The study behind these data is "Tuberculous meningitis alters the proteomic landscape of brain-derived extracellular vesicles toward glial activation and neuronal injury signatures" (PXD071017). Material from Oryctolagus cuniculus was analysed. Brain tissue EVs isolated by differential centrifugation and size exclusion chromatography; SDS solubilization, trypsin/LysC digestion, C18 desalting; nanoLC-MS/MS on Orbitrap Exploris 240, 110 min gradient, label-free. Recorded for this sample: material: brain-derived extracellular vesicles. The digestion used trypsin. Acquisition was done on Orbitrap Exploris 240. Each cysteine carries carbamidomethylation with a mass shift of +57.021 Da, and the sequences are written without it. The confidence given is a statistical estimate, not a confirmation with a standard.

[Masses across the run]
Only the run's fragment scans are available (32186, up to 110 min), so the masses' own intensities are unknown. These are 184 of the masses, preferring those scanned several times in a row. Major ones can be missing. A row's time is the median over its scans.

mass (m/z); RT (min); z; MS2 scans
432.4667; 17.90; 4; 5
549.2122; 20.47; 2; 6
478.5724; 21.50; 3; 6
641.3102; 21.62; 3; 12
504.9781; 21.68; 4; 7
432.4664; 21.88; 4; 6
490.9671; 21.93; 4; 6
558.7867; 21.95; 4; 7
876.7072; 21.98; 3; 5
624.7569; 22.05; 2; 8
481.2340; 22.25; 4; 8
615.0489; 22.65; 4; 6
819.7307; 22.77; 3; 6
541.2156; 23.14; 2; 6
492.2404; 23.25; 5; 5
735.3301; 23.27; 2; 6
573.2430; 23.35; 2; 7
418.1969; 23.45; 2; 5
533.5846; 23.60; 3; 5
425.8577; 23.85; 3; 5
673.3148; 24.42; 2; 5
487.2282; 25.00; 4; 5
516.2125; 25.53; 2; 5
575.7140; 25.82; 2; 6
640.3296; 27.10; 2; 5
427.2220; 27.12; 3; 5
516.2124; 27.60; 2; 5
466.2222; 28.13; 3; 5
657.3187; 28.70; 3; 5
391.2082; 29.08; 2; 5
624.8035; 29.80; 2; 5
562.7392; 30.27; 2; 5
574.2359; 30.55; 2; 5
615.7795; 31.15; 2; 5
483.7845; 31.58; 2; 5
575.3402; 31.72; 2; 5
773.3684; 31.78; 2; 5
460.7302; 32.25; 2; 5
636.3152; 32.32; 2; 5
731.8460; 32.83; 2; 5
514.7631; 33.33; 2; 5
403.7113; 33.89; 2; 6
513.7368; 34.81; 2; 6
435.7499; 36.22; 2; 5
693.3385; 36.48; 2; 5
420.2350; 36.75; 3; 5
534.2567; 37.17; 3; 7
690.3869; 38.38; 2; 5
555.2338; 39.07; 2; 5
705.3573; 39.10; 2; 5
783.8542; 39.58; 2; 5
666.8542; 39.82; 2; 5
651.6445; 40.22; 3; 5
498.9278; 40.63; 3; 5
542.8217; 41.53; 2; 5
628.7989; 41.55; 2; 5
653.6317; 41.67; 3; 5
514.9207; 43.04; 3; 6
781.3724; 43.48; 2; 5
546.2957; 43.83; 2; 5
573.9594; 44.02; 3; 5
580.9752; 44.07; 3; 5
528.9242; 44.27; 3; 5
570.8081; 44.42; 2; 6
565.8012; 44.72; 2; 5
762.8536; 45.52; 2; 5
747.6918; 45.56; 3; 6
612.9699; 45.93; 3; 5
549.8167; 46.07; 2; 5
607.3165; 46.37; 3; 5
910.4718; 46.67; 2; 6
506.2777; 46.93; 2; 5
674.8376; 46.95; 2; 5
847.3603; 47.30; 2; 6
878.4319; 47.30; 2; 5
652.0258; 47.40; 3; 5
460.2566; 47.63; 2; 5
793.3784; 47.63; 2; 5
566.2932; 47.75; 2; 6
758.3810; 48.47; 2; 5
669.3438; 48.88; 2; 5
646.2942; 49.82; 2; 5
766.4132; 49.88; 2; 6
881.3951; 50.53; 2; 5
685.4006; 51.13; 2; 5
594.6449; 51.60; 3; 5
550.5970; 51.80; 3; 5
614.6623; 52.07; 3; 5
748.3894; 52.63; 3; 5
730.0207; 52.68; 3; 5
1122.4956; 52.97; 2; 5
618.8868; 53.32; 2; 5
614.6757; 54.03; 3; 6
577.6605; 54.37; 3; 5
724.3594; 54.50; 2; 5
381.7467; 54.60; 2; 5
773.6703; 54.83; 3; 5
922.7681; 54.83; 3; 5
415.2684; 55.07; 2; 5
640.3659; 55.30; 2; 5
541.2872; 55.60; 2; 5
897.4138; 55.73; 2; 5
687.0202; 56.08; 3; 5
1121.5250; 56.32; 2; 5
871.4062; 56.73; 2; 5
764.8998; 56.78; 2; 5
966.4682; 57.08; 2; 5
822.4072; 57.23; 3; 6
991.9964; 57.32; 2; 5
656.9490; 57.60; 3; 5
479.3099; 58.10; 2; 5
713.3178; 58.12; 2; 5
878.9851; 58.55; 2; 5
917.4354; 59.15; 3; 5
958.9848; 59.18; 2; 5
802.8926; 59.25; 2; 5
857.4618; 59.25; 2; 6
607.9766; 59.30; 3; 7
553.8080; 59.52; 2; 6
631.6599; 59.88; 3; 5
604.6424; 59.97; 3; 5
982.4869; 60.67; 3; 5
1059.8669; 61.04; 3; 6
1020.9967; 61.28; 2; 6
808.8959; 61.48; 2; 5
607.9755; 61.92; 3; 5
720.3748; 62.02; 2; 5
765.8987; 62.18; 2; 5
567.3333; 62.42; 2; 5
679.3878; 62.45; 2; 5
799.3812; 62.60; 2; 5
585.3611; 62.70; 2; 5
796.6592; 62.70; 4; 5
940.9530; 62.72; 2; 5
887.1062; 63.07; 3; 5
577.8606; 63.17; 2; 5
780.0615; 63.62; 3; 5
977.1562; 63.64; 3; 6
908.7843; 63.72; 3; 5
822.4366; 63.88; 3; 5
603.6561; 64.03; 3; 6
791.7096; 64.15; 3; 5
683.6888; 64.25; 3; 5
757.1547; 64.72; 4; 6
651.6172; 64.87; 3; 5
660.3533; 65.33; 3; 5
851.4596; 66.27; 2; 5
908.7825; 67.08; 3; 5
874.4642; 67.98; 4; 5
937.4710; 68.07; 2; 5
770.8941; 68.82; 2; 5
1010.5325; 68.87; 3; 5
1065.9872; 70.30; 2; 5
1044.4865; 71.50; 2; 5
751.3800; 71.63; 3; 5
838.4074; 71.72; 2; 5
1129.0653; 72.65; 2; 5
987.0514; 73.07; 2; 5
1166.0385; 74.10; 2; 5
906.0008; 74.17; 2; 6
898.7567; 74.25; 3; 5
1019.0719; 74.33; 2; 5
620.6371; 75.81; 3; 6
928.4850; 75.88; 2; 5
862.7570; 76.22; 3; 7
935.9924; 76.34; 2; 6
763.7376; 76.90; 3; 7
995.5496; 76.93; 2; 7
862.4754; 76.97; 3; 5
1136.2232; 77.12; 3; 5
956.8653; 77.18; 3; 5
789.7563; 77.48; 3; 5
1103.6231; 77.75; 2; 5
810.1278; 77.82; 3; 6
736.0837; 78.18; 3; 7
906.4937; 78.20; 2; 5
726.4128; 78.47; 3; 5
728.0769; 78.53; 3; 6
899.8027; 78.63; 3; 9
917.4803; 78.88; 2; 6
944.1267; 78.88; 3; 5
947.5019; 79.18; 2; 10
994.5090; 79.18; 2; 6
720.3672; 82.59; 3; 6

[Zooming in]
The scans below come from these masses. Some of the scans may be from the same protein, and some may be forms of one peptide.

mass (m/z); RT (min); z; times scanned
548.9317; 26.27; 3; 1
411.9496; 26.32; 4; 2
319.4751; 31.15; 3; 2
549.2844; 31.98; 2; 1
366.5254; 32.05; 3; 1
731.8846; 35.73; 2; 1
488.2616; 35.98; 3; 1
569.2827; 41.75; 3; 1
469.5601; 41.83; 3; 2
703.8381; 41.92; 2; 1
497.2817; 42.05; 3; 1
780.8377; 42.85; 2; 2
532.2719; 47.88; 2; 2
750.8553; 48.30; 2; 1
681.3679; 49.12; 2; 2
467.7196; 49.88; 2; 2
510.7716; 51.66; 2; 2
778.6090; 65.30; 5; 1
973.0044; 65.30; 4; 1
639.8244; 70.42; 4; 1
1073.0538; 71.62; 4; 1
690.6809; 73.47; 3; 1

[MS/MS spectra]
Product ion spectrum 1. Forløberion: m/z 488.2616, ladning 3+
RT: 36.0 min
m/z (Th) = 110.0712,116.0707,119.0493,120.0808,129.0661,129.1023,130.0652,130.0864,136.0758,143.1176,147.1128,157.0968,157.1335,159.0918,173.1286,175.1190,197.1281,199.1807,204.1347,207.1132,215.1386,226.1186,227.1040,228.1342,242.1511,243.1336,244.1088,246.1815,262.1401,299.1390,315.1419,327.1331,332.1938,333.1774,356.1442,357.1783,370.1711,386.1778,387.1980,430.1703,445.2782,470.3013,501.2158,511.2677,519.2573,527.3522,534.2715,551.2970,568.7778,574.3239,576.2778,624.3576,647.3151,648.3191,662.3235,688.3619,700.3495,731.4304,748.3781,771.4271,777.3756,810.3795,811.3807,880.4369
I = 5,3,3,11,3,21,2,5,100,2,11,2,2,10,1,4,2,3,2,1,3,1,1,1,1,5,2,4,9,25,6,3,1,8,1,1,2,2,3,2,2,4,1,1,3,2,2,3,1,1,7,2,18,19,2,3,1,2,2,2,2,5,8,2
Best hit: KGSNFQLNELQGK
Match confidence: probable
Protein: Serotransferrin (TF, P19134)
Matched peaks: 147.1128 y1, 204.1347 y2, 332.1938 y3, 445.2782 y4, 574.3239 y5, 688.3619 y6, 387.1980 b4, 534.2715 b5, 662.3235 b6, 129.1023 y1-H2O, 130.0864 y1-NH3, 370.1711 b4-NH3, 120.0808 immonium F
Probable co-eluting peptide: YYAGWADK (2+), giving 262.1401 y2, 327.1331 b2, 333.1774 y3, 519.2573 y4, 576.2778 y5, 647.3151 y6, 810.3795 y7

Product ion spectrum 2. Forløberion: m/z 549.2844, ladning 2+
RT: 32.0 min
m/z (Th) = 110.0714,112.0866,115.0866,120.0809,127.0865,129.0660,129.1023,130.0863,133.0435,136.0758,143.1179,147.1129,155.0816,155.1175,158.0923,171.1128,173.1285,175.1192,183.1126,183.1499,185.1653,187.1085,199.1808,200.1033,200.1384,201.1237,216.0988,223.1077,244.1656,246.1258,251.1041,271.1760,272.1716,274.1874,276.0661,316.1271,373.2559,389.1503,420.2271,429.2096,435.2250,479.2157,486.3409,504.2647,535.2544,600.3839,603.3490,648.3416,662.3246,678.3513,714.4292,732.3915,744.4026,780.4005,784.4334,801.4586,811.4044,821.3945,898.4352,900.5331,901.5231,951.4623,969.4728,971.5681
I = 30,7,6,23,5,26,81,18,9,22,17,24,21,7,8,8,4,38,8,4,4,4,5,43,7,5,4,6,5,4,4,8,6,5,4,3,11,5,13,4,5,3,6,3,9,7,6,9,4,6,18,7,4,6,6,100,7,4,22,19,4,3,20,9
Best hit: KASYLDCIK
Match confidence: secure
Protein: Serotransferrin (TF, P19134)
Matched peaks: 147.1129 y1, 420.2271 y3, 535.2544 y4, 648.3416 y5, 811.4044 y6, 898.4352 y7, 969.4728 y8, 200.1384 b2, 678.3513 b6, 951.4623 b8, 129.1023 y1-H2O, 130.0863 y1-NH3, 183.1126 b2-NH3, 389.1503 internal LDC, 435.2250 internal ASYL, 479.2157 internal SYLD, 133.0435 immonium C(cam), 136.0758 immonium Y

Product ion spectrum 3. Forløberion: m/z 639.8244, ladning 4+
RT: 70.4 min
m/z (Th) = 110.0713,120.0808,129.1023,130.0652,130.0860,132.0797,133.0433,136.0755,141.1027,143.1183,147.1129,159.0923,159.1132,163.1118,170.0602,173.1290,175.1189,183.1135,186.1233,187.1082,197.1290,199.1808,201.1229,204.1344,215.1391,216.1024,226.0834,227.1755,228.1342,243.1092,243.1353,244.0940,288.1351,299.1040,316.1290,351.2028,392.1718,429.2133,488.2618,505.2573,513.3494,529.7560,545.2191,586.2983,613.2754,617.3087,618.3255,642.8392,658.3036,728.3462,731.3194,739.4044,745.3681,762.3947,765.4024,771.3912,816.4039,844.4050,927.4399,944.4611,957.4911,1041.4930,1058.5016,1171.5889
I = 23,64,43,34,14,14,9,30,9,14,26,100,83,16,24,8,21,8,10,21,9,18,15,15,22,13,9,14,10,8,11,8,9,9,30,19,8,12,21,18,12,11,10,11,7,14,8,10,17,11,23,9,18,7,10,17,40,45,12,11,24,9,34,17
Best hit: SVDGKEDLIWELLNQAQEHFGK
Match confidence: secure
Protein: Serotransferrin (TF, P19134)
Matched peaks: 147.1129 y1, 204.1344 y2, 351.2028 y3, 488.2618 y4, 617.3087 y5, 745.3681 y6, 816.4039 y7, 944.4611 y8, 1058.5016 y9, 529.7560 y9^2+, 1171.5889 y10, 586.2983 y10^2+, 642.8392 y11^2+, 187.1082 b2, 731.3194 b7, 844.4050 b8, 957.4911 b9, 129.1023 y1-H2O, 130.0860 y1-NH3, 186.1233 y2-H2O, 728.3462 y6-NH3, 927.4399 y8-NH3, 159.1132 a2, 199.1808 internal LI-CO, 215.1391 internal EL-CO, 227.1755 internal LI, 228.1342 internal LN, 243.1092 internal NQ, 243.1353 internal EL, 288.1351 internal WE-CO, 316.1290 internal WE, 429.2133 internal IWE, 110.0713 immonium H, 120.0808 immonium F, 159.0923 immonium W

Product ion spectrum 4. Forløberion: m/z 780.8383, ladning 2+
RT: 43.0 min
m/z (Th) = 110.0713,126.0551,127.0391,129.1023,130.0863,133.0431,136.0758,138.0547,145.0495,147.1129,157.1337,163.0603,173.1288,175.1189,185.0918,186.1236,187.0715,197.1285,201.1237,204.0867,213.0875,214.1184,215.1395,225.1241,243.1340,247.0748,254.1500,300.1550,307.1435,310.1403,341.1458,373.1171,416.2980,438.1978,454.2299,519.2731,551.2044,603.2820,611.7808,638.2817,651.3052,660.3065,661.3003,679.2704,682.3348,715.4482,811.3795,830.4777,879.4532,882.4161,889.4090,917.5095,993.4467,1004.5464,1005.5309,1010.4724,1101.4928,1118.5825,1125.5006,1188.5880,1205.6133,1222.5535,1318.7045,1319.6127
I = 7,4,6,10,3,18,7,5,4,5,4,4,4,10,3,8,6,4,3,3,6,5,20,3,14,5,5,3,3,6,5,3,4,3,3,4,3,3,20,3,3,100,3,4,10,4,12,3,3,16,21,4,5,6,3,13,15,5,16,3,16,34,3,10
Best hit: EGICPDPLQDECK
Match confidence: secure
Protein: Serotransferrin (TF, P19134)
Matched peaks: 147.1129 y1, 307.1435 y2, 551.2044 y4, 679.2704 y5, 889.4090 y7, 1101.4928 y9, 187.0715 b2, 300.1550 b3, 882.4161 b8, 1010.4724 b9, 1125.5006 b10, 129.1023 y1-H2O, 130.0863 y1-NH3, 993.4467 b9-NH3, 310.1403 internal PDP, 373.1171 internal CPD, 454.2299 internal DPLQ, 133.0431 immonium C(cam)
Probable co-eluting peptide: ELPPDQAEYCIAR (2+), giving 175.1189 y1, 243.1340 b2, 519.2731 y4, 682.3348 y5, 811.3795 y6, 1222.5535 y10, 1319.6127 y11

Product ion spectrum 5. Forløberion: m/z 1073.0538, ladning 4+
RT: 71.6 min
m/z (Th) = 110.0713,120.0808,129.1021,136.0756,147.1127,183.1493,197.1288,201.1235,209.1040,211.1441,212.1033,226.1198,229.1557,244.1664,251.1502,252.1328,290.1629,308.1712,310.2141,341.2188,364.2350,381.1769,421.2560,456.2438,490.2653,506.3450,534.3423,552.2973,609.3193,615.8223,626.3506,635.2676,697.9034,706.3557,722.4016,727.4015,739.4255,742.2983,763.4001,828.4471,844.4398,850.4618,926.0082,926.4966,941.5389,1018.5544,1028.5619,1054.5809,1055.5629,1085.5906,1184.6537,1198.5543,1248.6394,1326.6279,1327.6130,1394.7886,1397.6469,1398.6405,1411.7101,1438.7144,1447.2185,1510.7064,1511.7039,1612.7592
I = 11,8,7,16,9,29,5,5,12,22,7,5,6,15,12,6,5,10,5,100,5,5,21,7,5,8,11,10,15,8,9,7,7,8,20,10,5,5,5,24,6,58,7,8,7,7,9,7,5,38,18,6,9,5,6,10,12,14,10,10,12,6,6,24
Best hit: none found

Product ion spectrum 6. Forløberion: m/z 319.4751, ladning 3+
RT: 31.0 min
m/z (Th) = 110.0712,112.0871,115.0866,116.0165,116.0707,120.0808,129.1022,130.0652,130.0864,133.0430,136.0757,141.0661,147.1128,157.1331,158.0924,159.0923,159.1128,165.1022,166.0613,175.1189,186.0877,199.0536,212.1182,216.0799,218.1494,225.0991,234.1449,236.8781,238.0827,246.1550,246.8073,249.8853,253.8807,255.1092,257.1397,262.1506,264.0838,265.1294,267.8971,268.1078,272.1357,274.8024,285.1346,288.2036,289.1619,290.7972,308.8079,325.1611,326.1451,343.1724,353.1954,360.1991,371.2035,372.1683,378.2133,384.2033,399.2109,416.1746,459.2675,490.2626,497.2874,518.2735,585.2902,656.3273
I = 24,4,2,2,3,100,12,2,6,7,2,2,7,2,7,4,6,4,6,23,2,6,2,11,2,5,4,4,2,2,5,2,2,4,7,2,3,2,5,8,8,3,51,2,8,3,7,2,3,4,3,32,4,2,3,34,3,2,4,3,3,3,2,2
Best hit: FCMFHSK
Match confidence: secure
Protein: Serotransferrin (TF, P19134)
Matched peaks: 147.1128 y1, 234.1449 y2, 371.2035 y3, 518.2735 y4, 325.1611 y5^2+, 129.1022 y1-H2O, 130.0864 y1-NH3, 353.1954 y3-H2O, 372.1683 internal FHS, 416.1746 internal MFH, 110.0712 immonium H, 120.0808 immonium F, 133.0430 immonium C(cam)

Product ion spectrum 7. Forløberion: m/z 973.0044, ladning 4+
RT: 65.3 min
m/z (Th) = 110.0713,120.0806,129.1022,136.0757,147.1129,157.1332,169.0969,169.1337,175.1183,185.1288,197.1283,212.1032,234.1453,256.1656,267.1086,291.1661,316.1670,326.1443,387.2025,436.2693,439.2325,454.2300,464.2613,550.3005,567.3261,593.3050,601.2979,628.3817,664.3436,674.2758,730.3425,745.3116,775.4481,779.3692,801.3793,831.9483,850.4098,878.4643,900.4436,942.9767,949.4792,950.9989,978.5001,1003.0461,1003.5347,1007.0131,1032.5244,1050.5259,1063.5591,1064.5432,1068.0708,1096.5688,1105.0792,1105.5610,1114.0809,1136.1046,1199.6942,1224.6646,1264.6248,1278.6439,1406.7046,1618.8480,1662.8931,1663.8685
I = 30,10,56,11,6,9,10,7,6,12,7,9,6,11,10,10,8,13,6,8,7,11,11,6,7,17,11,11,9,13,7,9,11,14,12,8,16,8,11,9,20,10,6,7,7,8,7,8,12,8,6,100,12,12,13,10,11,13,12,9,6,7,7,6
Best hit: AIAAHEADAVTLDAGLVHEAGLTPNNLKPVVAEFYGSK
Match confidence: secure
Protein: Serotransferrin (TF, P19134)
Matched peaks: 147.1129 y1, 234.1453 y2, 291.1661 y3, 454.2300 y4, 601.2979 y5, 730.3425 y6, 801.3793 y7, 900.4436 y8, 1096.5688 y10, 1224.6646 y11, 1662.8931 y15, 831.9483 y15^2+, 1003.0461 y19^2+, 1136.1046 y21^2+, 185.1288 b2, 256.1656 b3, 464.2613 b5, 593.3050 b6, 664.3436 b7, 779.3692 b8, 850.4098 b9, 949.4792 b10, 1050.5259 b11, 1278.6439 b13, 1406.7046 b15, 1618.8480 b17, 878.4643 b18^2+, 942.9767 b19^2+, 978.5001 b20^2+, 1007.0131 b21^2+, 1063.5591 b22^2+, 1114.0809 b23^2+, 129.1022 y1-H2O, 1032.5244 b11-H2O, 1105.0792 b23-H2O^2+, 157.1332 a2, 436.2693 a5, 169.1337 internal PV-CO, 197.1283 internal PV, 212.1032 internal PN, 267.1086 internal HE, 326.1443 internal PNN, 439.2325 internal PNNL, 567.3261 internal PNNLK, 110.0713 immonium H, 120.0806 immonium F, 136.0757 immonium Y

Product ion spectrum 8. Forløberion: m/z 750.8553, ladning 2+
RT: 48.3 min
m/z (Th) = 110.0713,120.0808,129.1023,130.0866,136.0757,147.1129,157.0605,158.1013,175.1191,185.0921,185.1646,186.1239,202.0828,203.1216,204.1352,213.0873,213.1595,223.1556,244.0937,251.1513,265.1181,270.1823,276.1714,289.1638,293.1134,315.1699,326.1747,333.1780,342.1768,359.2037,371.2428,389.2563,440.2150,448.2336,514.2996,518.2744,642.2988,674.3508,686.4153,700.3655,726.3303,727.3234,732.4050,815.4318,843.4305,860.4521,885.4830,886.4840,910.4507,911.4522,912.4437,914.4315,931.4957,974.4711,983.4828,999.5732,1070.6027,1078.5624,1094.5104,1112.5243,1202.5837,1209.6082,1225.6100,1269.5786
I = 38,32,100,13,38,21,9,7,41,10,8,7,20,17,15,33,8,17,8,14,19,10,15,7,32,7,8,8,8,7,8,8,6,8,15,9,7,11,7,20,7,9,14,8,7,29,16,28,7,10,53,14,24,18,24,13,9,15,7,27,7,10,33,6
Best hit: SNPDINWNNLEGK
Match confidence: probable
Protein: Serotransferrin (TF, P19134)
Matched peaks: 147.1129 y1, 204.1352 y2, 333.1780 y3, 674.3508 y6, 974.4711 y8, 1202.5837 y10, 202.0828 b2, 129.1023 y1-H2O, 130.0866 y1-NH3, 186.1239 y2-H2O, 315.1699 y3-H2O
Probable co-eluting peptide: FKLEAPDADELPR (2+), giving 175.1191 y1, 276.1714 b2, 389.2563 b3, 514.2996 y4, 700.3655 y6, 912.4437 y8, 983.4828 y9, 1112.5243 y10, 1225.6100 y11

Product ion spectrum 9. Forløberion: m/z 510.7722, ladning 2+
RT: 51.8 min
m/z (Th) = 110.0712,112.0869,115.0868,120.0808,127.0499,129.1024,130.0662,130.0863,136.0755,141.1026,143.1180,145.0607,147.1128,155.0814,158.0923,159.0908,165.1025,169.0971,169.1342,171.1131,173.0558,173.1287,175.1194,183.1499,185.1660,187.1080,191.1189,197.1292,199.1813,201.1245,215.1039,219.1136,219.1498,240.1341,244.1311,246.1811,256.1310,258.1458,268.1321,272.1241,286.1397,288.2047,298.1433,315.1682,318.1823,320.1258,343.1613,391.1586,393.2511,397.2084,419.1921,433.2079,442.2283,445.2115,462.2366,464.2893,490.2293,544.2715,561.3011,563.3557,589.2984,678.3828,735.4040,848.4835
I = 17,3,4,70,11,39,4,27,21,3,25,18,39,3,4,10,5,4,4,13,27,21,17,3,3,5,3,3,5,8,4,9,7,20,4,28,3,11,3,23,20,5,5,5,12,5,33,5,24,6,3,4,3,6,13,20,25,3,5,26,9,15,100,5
Best hit: DGLGDVAFVK
Match confidence: secure
Protein: Serotransferrin (TF, P19134)
Matched peaks: 147.1128 y1, 246.1811 y2, 393.2511 y3, 464.2893 y4, 563.3557 y5, 678.3828 y6, 735.4040 y7, 848.4835 y8, 173.0558 b2, 286.1397 b3, 343.1613 b4, 129.1024 y1-H2O, 130.0863 y1-NH3, 268.1321 b3-H2O, 145.0607 a2, 258.1458 a3, 315.1682 a4, 143.1180 internal GL-CO, 171.1131 internal GL, 187.1080 internal DV-CO, 191.1189 internal AF-CO, 215.1039 internal DV, 219.1136 internal AF, 272.1241 internal GDV, 318.1823 internal VAF, 433.2079 internal DVAF, 120.0808 immonium F

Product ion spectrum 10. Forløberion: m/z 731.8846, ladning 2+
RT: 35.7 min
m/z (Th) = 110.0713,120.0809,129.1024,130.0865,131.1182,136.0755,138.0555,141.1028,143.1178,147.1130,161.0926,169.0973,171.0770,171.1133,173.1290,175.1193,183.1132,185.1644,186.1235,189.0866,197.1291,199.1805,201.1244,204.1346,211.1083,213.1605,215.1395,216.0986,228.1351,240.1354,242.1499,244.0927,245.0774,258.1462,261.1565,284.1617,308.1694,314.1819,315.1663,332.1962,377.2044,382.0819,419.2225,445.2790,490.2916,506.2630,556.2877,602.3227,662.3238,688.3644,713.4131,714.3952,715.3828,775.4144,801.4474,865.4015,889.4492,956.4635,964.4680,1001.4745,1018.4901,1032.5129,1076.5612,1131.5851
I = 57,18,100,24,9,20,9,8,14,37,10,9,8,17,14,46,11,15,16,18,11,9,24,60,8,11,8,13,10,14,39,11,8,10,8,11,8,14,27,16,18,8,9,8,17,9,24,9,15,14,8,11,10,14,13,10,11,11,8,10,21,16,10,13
The same neutral mass as scan 1, in a different charge state and at about the same time. Recurring here: scan 1's b6, y1, y2, y3, y4 and y6.
Best hit: KGSNFQLNELQGK
Match confidence: secure
Protein: Serotransferrin (TF, P19134)
Matched peaks: 147.1130 y1, 204.1346 y2, 332.1962 y3, 445.2790 y4, 688.3644 y6, 801.4474 y7, 1076.5612 y9, 186.1235 b2, 662.3238 b6, 775.4144 b7, 889.4492 b8, 1018.4901 b9, 1131.5851 b10, 129.1024 y1-H2O, 130.0865 y1-NH3, 314.1819 y3-H2O, 315.1663 y3-NH3, 169.0973 b2-NH3, 1001.4745 b9-NH3, 120.0809 immonium F

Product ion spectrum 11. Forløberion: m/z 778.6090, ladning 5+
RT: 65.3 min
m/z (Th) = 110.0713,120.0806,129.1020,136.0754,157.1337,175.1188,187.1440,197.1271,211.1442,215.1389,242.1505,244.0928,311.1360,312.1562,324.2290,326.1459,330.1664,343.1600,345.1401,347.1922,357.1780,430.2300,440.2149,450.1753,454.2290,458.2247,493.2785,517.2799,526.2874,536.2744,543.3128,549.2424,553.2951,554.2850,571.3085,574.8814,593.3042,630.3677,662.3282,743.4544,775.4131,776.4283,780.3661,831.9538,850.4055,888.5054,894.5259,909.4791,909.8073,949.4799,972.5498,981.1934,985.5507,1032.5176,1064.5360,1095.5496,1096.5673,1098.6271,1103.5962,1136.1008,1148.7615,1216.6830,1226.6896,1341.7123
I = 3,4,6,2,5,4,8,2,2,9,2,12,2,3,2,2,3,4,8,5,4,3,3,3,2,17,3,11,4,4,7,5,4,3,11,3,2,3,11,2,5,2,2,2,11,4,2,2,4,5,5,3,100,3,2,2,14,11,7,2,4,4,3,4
Same neutral mass as scan 7, in a different charge state and at about the same time. The peaks in common include that scan's b6, b9, b10, y4, y10, y15^2+ and y21^2+.
Best hit: AIAAHEADAVTLDAGLVHEAGLTPNNLKPVVAEFYGSK
Match confidence: uncertain
Protein: Serotransferrin (TF, P19134), if the peptide is right
Matched peaks: 454.2290 y4, 1096.5673 y10, 831.9538 y15^2+, 1136.1008 y21^2+, 909.4791 y26^3+, 593.3042 b6, 850.4055 b9, 949.4799 b10, 775.4131 b24^3+, 129.1020 y1-H2O, 1032.5176 b11-H2O, 157.1337 a2, 110.0713 immonium H, 120.0806 immonium F, 136.0754 immonium Y, 909.8073 y26^3+ isotope
Probable co-eluting peptide: LTDQLPLIIVCDR (2+), giving 175.1188 y1, 215.1389 b2, 330.1664 b3, 450.1753 y3, 458.2247 b4, 549.2424 y4, 571.3085 b5, 662.3282 y5, 888.5054 y7, 894.5259 b8, 985.5507 y8, 1226.6896 y10

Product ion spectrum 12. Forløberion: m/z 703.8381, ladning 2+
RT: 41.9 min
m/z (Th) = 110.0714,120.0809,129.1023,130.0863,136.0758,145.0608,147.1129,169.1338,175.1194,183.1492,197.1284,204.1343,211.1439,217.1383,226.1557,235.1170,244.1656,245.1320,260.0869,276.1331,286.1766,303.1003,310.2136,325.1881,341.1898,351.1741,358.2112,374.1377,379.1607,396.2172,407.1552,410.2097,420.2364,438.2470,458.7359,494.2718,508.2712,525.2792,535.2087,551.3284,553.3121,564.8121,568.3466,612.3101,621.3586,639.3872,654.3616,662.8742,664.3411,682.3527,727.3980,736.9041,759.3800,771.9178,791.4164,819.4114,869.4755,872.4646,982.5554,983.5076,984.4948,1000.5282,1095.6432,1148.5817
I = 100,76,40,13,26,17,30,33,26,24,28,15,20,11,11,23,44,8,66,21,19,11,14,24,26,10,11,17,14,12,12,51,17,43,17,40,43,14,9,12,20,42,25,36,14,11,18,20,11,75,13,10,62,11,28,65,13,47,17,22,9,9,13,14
Best hit: SGDFQLFSSPHGK
Match confidence: secure
Protein: Serotransferrin (TF, P19134)
Matched peaks: 147.1129 y1, 204.1343 y2, 341.1898 y3, 438.2470 y4, 525.2792 y5, 612.3101 y6, 759.3800 y7, 872.4646 y8, 1000.5282 y9, 145.0608 b2, 260.0869 b3, 407.1552 b4, 535.2087 b5, 129.1023 y1-H2O, 130.0863 y1-NH3, 420.2364 y4-H2O, 983.5076 y9-NH3, 379.1607 a4, 110.0714 immonium H, 120.0809 immonium F

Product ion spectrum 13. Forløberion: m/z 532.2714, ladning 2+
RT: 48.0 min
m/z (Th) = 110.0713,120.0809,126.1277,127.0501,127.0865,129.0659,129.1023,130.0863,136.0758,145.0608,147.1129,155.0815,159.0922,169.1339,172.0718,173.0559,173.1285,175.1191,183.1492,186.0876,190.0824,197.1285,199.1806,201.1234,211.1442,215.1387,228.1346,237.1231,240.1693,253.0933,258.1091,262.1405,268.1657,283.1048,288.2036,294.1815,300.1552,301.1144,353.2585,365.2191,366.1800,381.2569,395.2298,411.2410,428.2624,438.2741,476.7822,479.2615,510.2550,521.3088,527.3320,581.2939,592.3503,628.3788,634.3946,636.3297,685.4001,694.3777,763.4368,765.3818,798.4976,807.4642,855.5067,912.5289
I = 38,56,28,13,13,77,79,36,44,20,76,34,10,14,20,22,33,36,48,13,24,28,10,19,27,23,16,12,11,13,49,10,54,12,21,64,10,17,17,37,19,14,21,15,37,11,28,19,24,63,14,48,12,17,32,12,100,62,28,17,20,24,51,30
Best hit: N(deam)GQELGVAFK
Match confidence: probable
Protein: Heterogeneous nuclear ribonucleoprotein U (HNRNPU, A0A5F9DF84)
Matched peaks: 147.1129 y1, 294.1815 y2, 365.2191 y3, 521.3088 y5, 634.3946 y6, 763.4368 y7, 173.0559 b2, 301.1144 b3, 129.1023 y1-H2O, 130.0863 y1-NH3, 283.1048 b3-H2O, 145.0608 a2, 228.1346 internal GVA, 300.1552 internal ELG, 120.0809 immonium F

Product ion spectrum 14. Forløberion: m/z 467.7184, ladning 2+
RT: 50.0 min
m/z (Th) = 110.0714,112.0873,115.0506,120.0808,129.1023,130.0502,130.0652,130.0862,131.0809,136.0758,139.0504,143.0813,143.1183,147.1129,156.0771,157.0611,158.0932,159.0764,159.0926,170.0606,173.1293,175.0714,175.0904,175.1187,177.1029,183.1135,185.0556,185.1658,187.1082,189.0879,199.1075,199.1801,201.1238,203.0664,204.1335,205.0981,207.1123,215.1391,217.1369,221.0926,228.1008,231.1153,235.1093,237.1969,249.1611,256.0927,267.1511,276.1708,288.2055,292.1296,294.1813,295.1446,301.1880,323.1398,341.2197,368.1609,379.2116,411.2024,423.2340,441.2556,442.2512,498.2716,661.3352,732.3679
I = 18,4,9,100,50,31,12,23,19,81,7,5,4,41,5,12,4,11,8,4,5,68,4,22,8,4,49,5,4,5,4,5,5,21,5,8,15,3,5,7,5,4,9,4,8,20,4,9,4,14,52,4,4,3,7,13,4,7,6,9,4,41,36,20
Best hit: DSAYGFFK
Match confidence: secure
Protein: Serotransferrin (TF, P19134)
Matched peaks: 147.1129 y1, 294.1813 y2, 498.2716 y4, 661.3352 y5, 732.3679 y6, 203.0664 b2, 129.1023 y1-H2O, 130.0862 y1-NH3, 276.1708 y2-H2O, 185.0556 b2-H2O, 256.0927 b3-H2O, 175.0714 a2, 131.0809 internal SA-CO, 159.0764 internal SA, 177.1029 internal GF-CO, 205.0981 internal GF, 207.1123 internal AY-CO, 221.0926 internal YG, 235.1093 internal AY, 267.1511 internal FF-CO, 292.1296 internal AYG, 295.1446 internal FF, 368.1609 internal YGF, 120.0808 immonium F, 136.0758 immonium Y

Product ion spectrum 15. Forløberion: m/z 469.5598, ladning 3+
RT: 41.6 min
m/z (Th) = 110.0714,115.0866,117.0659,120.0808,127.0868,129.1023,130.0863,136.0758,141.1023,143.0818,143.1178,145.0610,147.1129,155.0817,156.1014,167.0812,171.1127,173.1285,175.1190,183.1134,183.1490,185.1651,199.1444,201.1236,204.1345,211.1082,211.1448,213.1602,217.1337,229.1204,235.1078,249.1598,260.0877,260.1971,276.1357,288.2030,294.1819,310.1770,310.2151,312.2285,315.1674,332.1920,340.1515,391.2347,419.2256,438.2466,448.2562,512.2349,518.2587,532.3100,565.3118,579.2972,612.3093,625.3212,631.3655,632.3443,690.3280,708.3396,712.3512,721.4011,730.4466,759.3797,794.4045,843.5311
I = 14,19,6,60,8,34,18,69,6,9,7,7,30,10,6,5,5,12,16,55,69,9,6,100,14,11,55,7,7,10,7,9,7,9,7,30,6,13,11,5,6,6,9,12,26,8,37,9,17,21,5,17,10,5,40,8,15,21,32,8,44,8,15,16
Same neutral mass as scan 12, in a different charge state and at about the same time. Shared peaks include scan 12's b2, b3, y1, y2, y4, y6 and y7.
Best hit: SGDFQLFSSPHGK
Match confidence: secure
Protein: Serotransferrin (TF, P19134)
Matched peaks: 147.1129 y1, 204.1345 y2, 438.2466 y4, 612.3093 y6, 759.3797 y7, 145.0610 b2, 260.0877 b3, 129.1023 y1-H2O, 130.0863 y1-NH3, 117.0659 a2, 110.0714 immonium H, 120.0808 immonium F
Probable co-eluting peptide: EVEMGPFK (2+), giving 229.1204 b2, 294.1819 y2, 391.2347 y3, 448.2562 y4, 579.2972 y5, 708.3396 y6

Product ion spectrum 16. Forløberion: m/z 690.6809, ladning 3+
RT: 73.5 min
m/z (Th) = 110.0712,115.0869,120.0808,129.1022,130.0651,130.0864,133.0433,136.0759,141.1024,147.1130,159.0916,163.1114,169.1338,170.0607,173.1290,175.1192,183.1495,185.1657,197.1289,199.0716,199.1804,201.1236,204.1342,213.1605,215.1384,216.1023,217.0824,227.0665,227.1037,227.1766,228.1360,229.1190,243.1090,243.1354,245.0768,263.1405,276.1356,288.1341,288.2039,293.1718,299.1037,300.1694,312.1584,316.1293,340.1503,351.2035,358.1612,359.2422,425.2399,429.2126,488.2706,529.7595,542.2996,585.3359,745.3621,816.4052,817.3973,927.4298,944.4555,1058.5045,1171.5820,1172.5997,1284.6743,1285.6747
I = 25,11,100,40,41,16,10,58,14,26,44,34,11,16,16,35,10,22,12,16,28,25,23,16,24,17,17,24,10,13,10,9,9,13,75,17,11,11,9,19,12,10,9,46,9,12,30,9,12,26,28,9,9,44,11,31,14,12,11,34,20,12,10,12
Compared with scan 3, this peptide measures about 486.25 Da lighter. Recurring here: scan 3's y2, y3, y6, y7, y8, y9, y9^2+ and y10. Moved by the same mass: scan 3's b7 to 245.0768 (b2 here), b8 to 358.1612 (b3 here).
Best hit: EDLIWELLNQAQEHFGK
Match confidence: secure
Protein: Serotransferrin (TF, P19134)
Matched peaks: 147.1130 y1, 204.1342 y2, 351.2035 y3, 745.3621 y6, 816.4052 y7, 944.4555 y8, 1058.5045 y9, 529.7595 y9^2+, 1171.5820 y10, 1284.6743 y11, 245.0768 b2, 358.1612 b3, 129.1022 y1-H2O, 130.0864 y1-NH3, 927.4298 y8-NH3, 227.0665 b2-H2O, 340.1503 b3-H2O, 217.0824 a2, 199.1804 internal LI-CO, 201.1236 internal DL-CO, 215.1384 internal EL-CO, 227.1766 internal LI, 228.1360 internal LN, 229.1190 internal DL, 243.1090 internal NQ, 243.1354 internal EL, 288.1341 internal WE-CO, 300.1694 internal IW, 316.1293 internal WE, 429.2126 internal IWE, 542.2996 internal LIWE, 110.0712 immonium H, 120.0808 immonium F, 159.0916 immonium W, 1285.6747 y11 isotope

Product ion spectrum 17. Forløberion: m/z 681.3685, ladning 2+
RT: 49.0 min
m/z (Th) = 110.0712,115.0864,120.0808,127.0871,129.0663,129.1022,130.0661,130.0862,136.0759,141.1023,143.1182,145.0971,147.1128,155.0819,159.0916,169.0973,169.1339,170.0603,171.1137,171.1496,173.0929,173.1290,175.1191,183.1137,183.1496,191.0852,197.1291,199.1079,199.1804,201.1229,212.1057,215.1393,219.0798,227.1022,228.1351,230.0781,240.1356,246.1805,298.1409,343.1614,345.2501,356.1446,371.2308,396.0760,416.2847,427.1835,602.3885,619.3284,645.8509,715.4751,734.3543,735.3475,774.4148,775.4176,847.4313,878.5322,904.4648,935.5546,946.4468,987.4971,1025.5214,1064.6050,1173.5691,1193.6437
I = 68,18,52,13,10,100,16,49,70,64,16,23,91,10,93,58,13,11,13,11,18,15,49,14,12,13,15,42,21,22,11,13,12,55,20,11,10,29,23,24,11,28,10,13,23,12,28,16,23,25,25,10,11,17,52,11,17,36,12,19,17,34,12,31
Best hit: APEEGYLSVAVVK
Match confidence: secure
Protein: Serotransferrin (TF, P19134)
Matched peaks: 147.1128 y1, 246.1805 y2, 345.2501 y3, 416.2847 y4, 602.3885 y6, 715.4751 y7, 878.5322 y8, 935.5546 y9, 1064.6050 y10, 1193.6437 y11, 645.8509 y12^2+, 169.0973 b2, 298.1409 b3, 427.1835 b4, 946.4468 b9, 129.1022 y1-H2O, 130.0862 y1-NH3, 141.1023 a2, 356.1446 internal PEE, 371.2308 internal LSVA, 136.0759 immonium Y

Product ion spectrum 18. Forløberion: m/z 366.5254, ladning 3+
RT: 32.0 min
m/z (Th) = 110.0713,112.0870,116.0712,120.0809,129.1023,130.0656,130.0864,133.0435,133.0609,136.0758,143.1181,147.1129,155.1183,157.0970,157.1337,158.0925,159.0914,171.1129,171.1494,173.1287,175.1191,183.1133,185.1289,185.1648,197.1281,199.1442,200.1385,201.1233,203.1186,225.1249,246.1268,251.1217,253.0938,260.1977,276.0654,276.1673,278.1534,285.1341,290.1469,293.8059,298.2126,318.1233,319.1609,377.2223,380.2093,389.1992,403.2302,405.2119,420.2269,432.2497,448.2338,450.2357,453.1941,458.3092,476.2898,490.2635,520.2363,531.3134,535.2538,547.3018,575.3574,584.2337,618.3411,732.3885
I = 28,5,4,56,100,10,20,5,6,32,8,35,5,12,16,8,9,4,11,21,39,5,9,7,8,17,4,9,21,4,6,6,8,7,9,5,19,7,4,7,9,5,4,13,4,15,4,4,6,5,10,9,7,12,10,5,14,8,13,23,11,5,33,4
Same neutral mass as scan 2, in a different charge state and at about the same time. The peaks in common include that scan's b2, y1, y3 and y4.
Best hit: KASYLDCIK
Match confidence: secure
Protein: Serotransferrin (TF, P19134)
Matched peaks: 147.1129 y1, 260.1977 y2, 420.2269 y3, 535.2538 y4, 200.1385 b2, 450.2357 b4, 129.1023 y1-H2O, 130.0864 y1-NH3, 183.1133 b2-NH3, 133.0435 immonium C(cam), 136.0758 immonium Y

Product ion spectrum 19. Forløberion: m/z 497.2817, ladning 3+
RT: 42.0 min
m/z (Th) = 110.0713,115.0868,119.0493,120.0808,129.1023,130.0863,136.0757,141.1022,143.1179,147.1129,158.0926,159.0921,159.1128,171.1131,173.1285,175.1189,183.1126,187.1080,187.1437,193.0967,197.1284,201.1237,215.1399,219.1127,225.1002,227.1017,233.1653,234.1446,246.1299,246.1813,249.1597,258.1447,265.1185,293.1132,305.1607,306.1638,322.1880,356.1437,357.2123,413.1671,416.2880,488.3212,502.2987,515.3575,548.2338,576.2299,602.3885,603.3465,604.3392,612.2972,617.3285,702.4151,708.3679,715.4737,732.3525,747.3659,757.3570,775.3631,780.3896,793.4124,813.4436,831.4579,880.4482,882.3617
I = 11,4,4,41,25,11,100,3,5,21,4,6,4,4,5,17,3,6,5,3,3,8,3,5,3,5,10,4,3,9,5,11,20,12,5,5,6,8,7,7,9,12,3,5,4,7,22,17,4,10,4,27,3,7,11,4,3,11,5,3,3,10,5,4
Compared with scan 17, the neutral mass is about 128.10 Da heavier. Recurring here: that scan's y1, y2, y4, y6 and y7.
Best hit: KAPEEGYLSVAVVK
Match confidence: secure
Protein: Serotransferrin (TF, P19134)
Matched peaks: 147.1129 y1, 246.1813 y2, 173.1285 y3^2+, 416.2880 y4, 515.3575 y5, 602.3885 y6, 715.4737 y7, 612.2972 b6, 775.3631 b7, 129.1023 y1-H2O, 130.0863 y1-NH3, 183.1126 b2-NH3, 757.3570 b7-H2O, 747.3659 a7, 258.1447 internal SVA, 356.1437 internal PEE, 357.2123 internal SVAV, 413.1671 internal PEEG, 576.2299 internal PEEGY, 136.0757 immonium Y
Probable co-eluting peptide: YEVDTVLR (2+), giving 175.1189 y1, 293.1132 b2, 488.3212 y4, 603.3465 y5, 702.4151 y6, 831.4579 y7

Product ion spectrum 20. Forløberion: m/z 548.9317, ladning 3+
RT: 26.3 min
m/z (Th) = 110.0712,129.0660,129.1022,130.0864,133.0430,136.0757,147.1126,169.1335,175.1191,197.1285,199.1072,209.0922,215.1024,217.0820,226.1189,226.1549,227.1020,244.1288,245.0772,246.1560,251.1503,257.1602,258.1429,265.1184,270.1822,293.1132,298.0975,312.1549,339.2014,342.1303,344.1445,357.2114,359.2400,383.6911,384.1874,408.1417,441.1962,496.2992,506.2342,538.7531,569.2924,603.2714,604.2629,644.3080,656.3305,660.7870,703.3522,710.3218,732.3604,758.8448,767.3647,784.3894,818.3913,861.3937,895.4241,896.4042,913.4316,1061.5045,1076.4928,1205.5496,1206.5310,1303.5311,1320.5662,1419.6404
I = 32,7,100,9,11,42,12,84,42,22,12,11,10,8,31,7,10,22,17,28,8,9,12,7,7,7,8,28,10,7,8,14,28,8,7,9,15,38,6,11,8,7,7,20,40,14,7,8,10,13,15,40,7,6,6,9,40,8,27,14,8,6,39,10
Best hit: KPVDEYEQCHLAR
Match confidence: secure
Protein: Serotransferrin (TF, P19134)
Matched peaks: 175.1191 y1, 246.1560 y2, 359.2400 y3, 496.2992 y4, 656.3305 y5, 784.3894 y6, 913.4316 y7, 1076.4928 y8, 538.7531 y8^2+, 1205.5496 y9, 603.2714 y9^2+, 1320.5662 y10, 660.7870 y10^2+, 1419.6404 y11, 710.3218 y11^2+, 758.8448 y12^2+, 506.2342 y12^3+, 226.1549 b2, 569.2924 b5, 732.3604 b6, 861.3937 b7, 767.3647 y6-NH3, 384.1874 y6-NH3^2+, 895.4241 y7-H2O, 896.4042 y7-NH3, 1303.5311 y10-NH3, 169.1335 internal PV-CO, 197.1285 internal PV, 215.1024 internal VD, 217.0820 internal DE-CO, 245.0772 internal DE, 251.1503 internal HL, 265.1184 internal EY-CO, 293.1132 internal EY, 298.0975 internal CH, 312.1549 internal PVD, 344.1445 internal VDE, 408.1417 internal DEY, 441.1962 internal PVDE, 604.2629 internal PVDEY, 110.0712 immonium H, 133.0430 immonium C(cam), 136.0757 immonium Y

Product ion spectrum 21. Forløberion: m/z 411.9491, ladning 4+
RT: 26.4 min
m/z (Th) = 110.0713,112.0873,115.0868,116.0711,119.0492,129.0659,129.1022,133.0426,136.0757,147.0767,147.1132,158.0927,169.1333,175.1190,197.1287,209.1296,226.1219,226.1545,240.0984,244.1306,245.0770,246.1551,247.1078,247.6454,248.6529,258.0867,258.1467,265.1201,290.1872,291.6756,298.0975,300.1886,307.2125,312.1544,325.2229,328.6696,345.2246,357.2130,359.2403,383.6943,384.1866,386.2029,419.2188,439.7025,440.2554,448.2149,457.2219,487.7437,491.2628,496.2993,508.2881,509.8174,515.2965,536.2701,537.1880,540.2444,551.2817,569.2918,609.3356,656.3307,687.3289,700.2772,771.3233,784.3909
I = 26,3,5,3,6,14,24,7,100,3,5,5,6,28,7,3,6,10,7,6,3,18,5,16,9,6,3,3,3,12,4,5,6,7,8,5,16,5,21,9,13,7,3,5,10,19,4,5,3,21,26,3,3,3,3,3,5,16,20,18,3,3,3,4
Same neutral mass as scan 20, in a different charge state and at about the same time. Shared peaks include scan 20's b2, b5, y1, y2, y3, y4, y5 and y6.
Best hit: KPVDEYEQCHLAR
Match confidence: secure
Protein: Serotransferrin (TF, P19134)
Matched peaks: 175.1190 y1, 246.1551 y2, 359.2403 y3, 496.2993 y4, 248.6529 y4^2+, 656.3307 y5, 328.6696 y5^2+, 784.3909 y6, 457.2219 y7^2+, 226.1545 b2, 325.2229 b3, 440.2554 b4, 569.2918 b5, 158.0927 y1-NH3, 384.1866 y6-NH3^2+, 448.2149 y7-H2O^2+, 209.1296 b2-NH3, 307.2125 b3-H2O, 551.2817 b5-H2O, 169.1333 internal PV-CO, 197.1287 internal PV, 245.0770 internal DE, 298.0975 internal CH, 312.1544 internal PVD, 110.0713 immonium H, 112.0873 immonium R-NH3, 133.0426 immonium C(cam), 136.0757 immonium Y

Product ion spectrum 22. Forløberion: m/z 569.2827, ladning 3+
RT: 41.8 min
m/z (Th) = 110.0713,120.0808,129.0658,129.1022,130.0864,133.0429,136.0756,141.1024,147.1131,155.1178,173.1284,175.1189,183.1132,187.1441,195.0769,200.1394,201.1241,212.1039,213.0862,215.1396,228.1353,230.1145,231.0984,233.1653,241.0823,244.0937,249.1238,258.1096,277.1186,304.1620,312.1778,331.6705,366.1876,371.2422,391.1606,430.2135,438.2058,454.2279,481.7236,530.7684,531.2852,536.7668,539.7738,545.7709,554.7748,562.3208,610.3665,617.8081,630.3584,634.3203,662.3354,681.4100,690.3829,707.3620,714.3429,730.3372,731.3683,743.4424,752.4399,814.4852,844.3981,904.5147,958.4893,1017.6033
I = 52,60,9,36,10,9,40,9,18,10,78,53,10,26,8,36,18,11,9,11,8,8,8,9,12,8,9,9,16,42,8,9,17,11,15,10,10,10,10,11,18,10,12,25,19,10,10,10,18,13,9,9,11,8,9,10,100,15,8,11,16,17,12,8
Best hit: QETIFENLPSKDER
Match confidence: secure
Protein: Serotransferrin (TF, P19134)
Matched peaks: 175.1189 y1, 304.1620 y2, 634.3203 y5, 731.3683 y6, 366.1876 y6^2+, 958.4893 y8, 617.8081 y10^2+, 258.1096 b2, 714.3429 y6-NH3, 241.0823 b2-NH3, 454.2279 b4-H2O, 730.3372 b6-H2O, 230.1145 a2, 391.1606 internal FEN, 120.0808 immonium F

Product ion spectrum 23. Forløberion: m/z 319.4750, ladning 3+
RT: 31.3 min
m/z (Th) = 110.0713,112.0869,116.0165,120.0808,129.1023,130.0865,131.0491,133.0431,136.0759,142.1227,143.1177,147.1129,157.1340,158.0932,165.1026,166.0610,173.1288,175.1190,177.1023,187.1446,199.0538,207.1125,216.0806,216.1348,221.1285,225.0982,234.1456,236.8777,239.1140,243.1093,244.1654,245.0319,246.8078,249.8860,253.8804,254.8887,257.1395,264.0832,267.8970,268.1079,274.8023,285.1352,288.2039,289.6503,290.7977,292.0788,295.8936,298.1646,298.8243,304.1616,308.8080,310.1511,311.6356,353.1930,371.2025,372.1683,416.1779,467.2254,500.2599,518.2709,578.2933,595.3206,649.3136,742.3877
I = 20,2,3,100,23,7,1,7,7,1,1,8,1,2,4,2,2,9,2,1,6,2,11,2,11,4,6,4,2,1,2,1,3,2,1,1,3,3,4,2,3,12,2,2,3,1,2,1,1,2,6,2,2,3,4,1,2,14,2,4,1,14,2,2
The same precursor as scan 6 and at about the same time. Shared peaks include scan 6's y1, y2, y3 and y4.
Best hit: FCMFHSK
Match confidence: secure
Protein: Serotransferrin (TF, P19134)
Matched peaks: 147.1129 y1, 234.1456 y2, 371.2025 y3, 518.2709 y4, 649.3136 y5, 129.1023 y1-H2O, 130.0865 y1-NH3, 216.1348 y2-H2O, 353.1930 y3-H2O, 177.1023 y3-H2O^2+, 500.2599 y4-H2O, 225.0982 internal HS, 257.1395 internal FH-CO, 264.0832 internal CM-CO, 285.1352 internal FH, 292.0788 internal CM, 372.1683 internal FHS, 416.1779 internal MFH, 110.0713 immonium H, 120.0808 immonium F, 133.0431 immonium C(cam)

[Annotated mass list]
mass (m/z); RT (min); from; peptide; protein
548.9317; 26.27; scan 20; KPVDEYEQCHLAR; TF
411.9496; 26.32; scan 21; KPVDEYEQCHLAR; TF
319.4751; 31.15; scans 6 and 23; FCMFHSK; TF
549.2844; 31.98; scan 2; KASYLDCIK; TF
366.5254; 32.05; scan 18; KASYLDCIK; TF
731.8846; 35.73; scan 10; KGSNFQLNELQGK; TF
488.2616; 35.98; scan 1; KGSNFQLNELQGK; TF
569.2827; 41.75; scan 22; QETIFENLPSKDER; TF
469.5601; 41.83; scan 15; SGDFQLFSSPHGK; TF
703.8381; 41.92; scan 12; SGDFQLFSSPHGK; TF
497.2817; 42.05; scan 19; KAPEEGYLSVAVVK; TF
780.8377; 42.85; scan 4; EGICPDPLQDECK; TF
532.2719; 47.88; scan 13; N(deam)GQELGVAFK; HNRNPU
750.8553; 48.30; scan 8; SNPDINWNNLEGK; TF
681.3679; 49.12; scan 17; APEEGYLSVAVVK; TF
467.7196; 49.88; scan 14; DSAYGFFK; TF
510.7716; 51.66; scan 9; DGLGDVAFVK; TF
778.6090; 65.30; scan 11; AIAAHEADAVTLDAGLVHEAGLTPNNLKPVVAEFYGSK (uncertain); TF, if the peptide is right
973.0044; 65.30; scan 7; AIAAHEADAVTLDAGLVHEAGLTPNNLKPVVAEFYGSK; TF
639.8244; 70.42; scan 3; SVDGKEDLIWELLNQAQEHFGK; TF
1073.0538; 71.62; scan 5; unknown; -
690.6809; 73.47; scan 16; EDLIWELLNQAQEHFGK; TF

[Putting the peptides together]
- Scans 1, 2, 3, 4, 6, 7, 8, 9, 10, 12, 14, 15, 16, 17, 18, 19, 20, 21, 22 and 23: 15 peptides of Serotransferrin (TF, P19134). These scans cover residues 61-107, 122-134, 216-239, 252-264, 274-295, 298-310, 316-323, 347-359, 438-451, 453-465 and 635-641 of its 695 residues. Scan 11 may belong here too.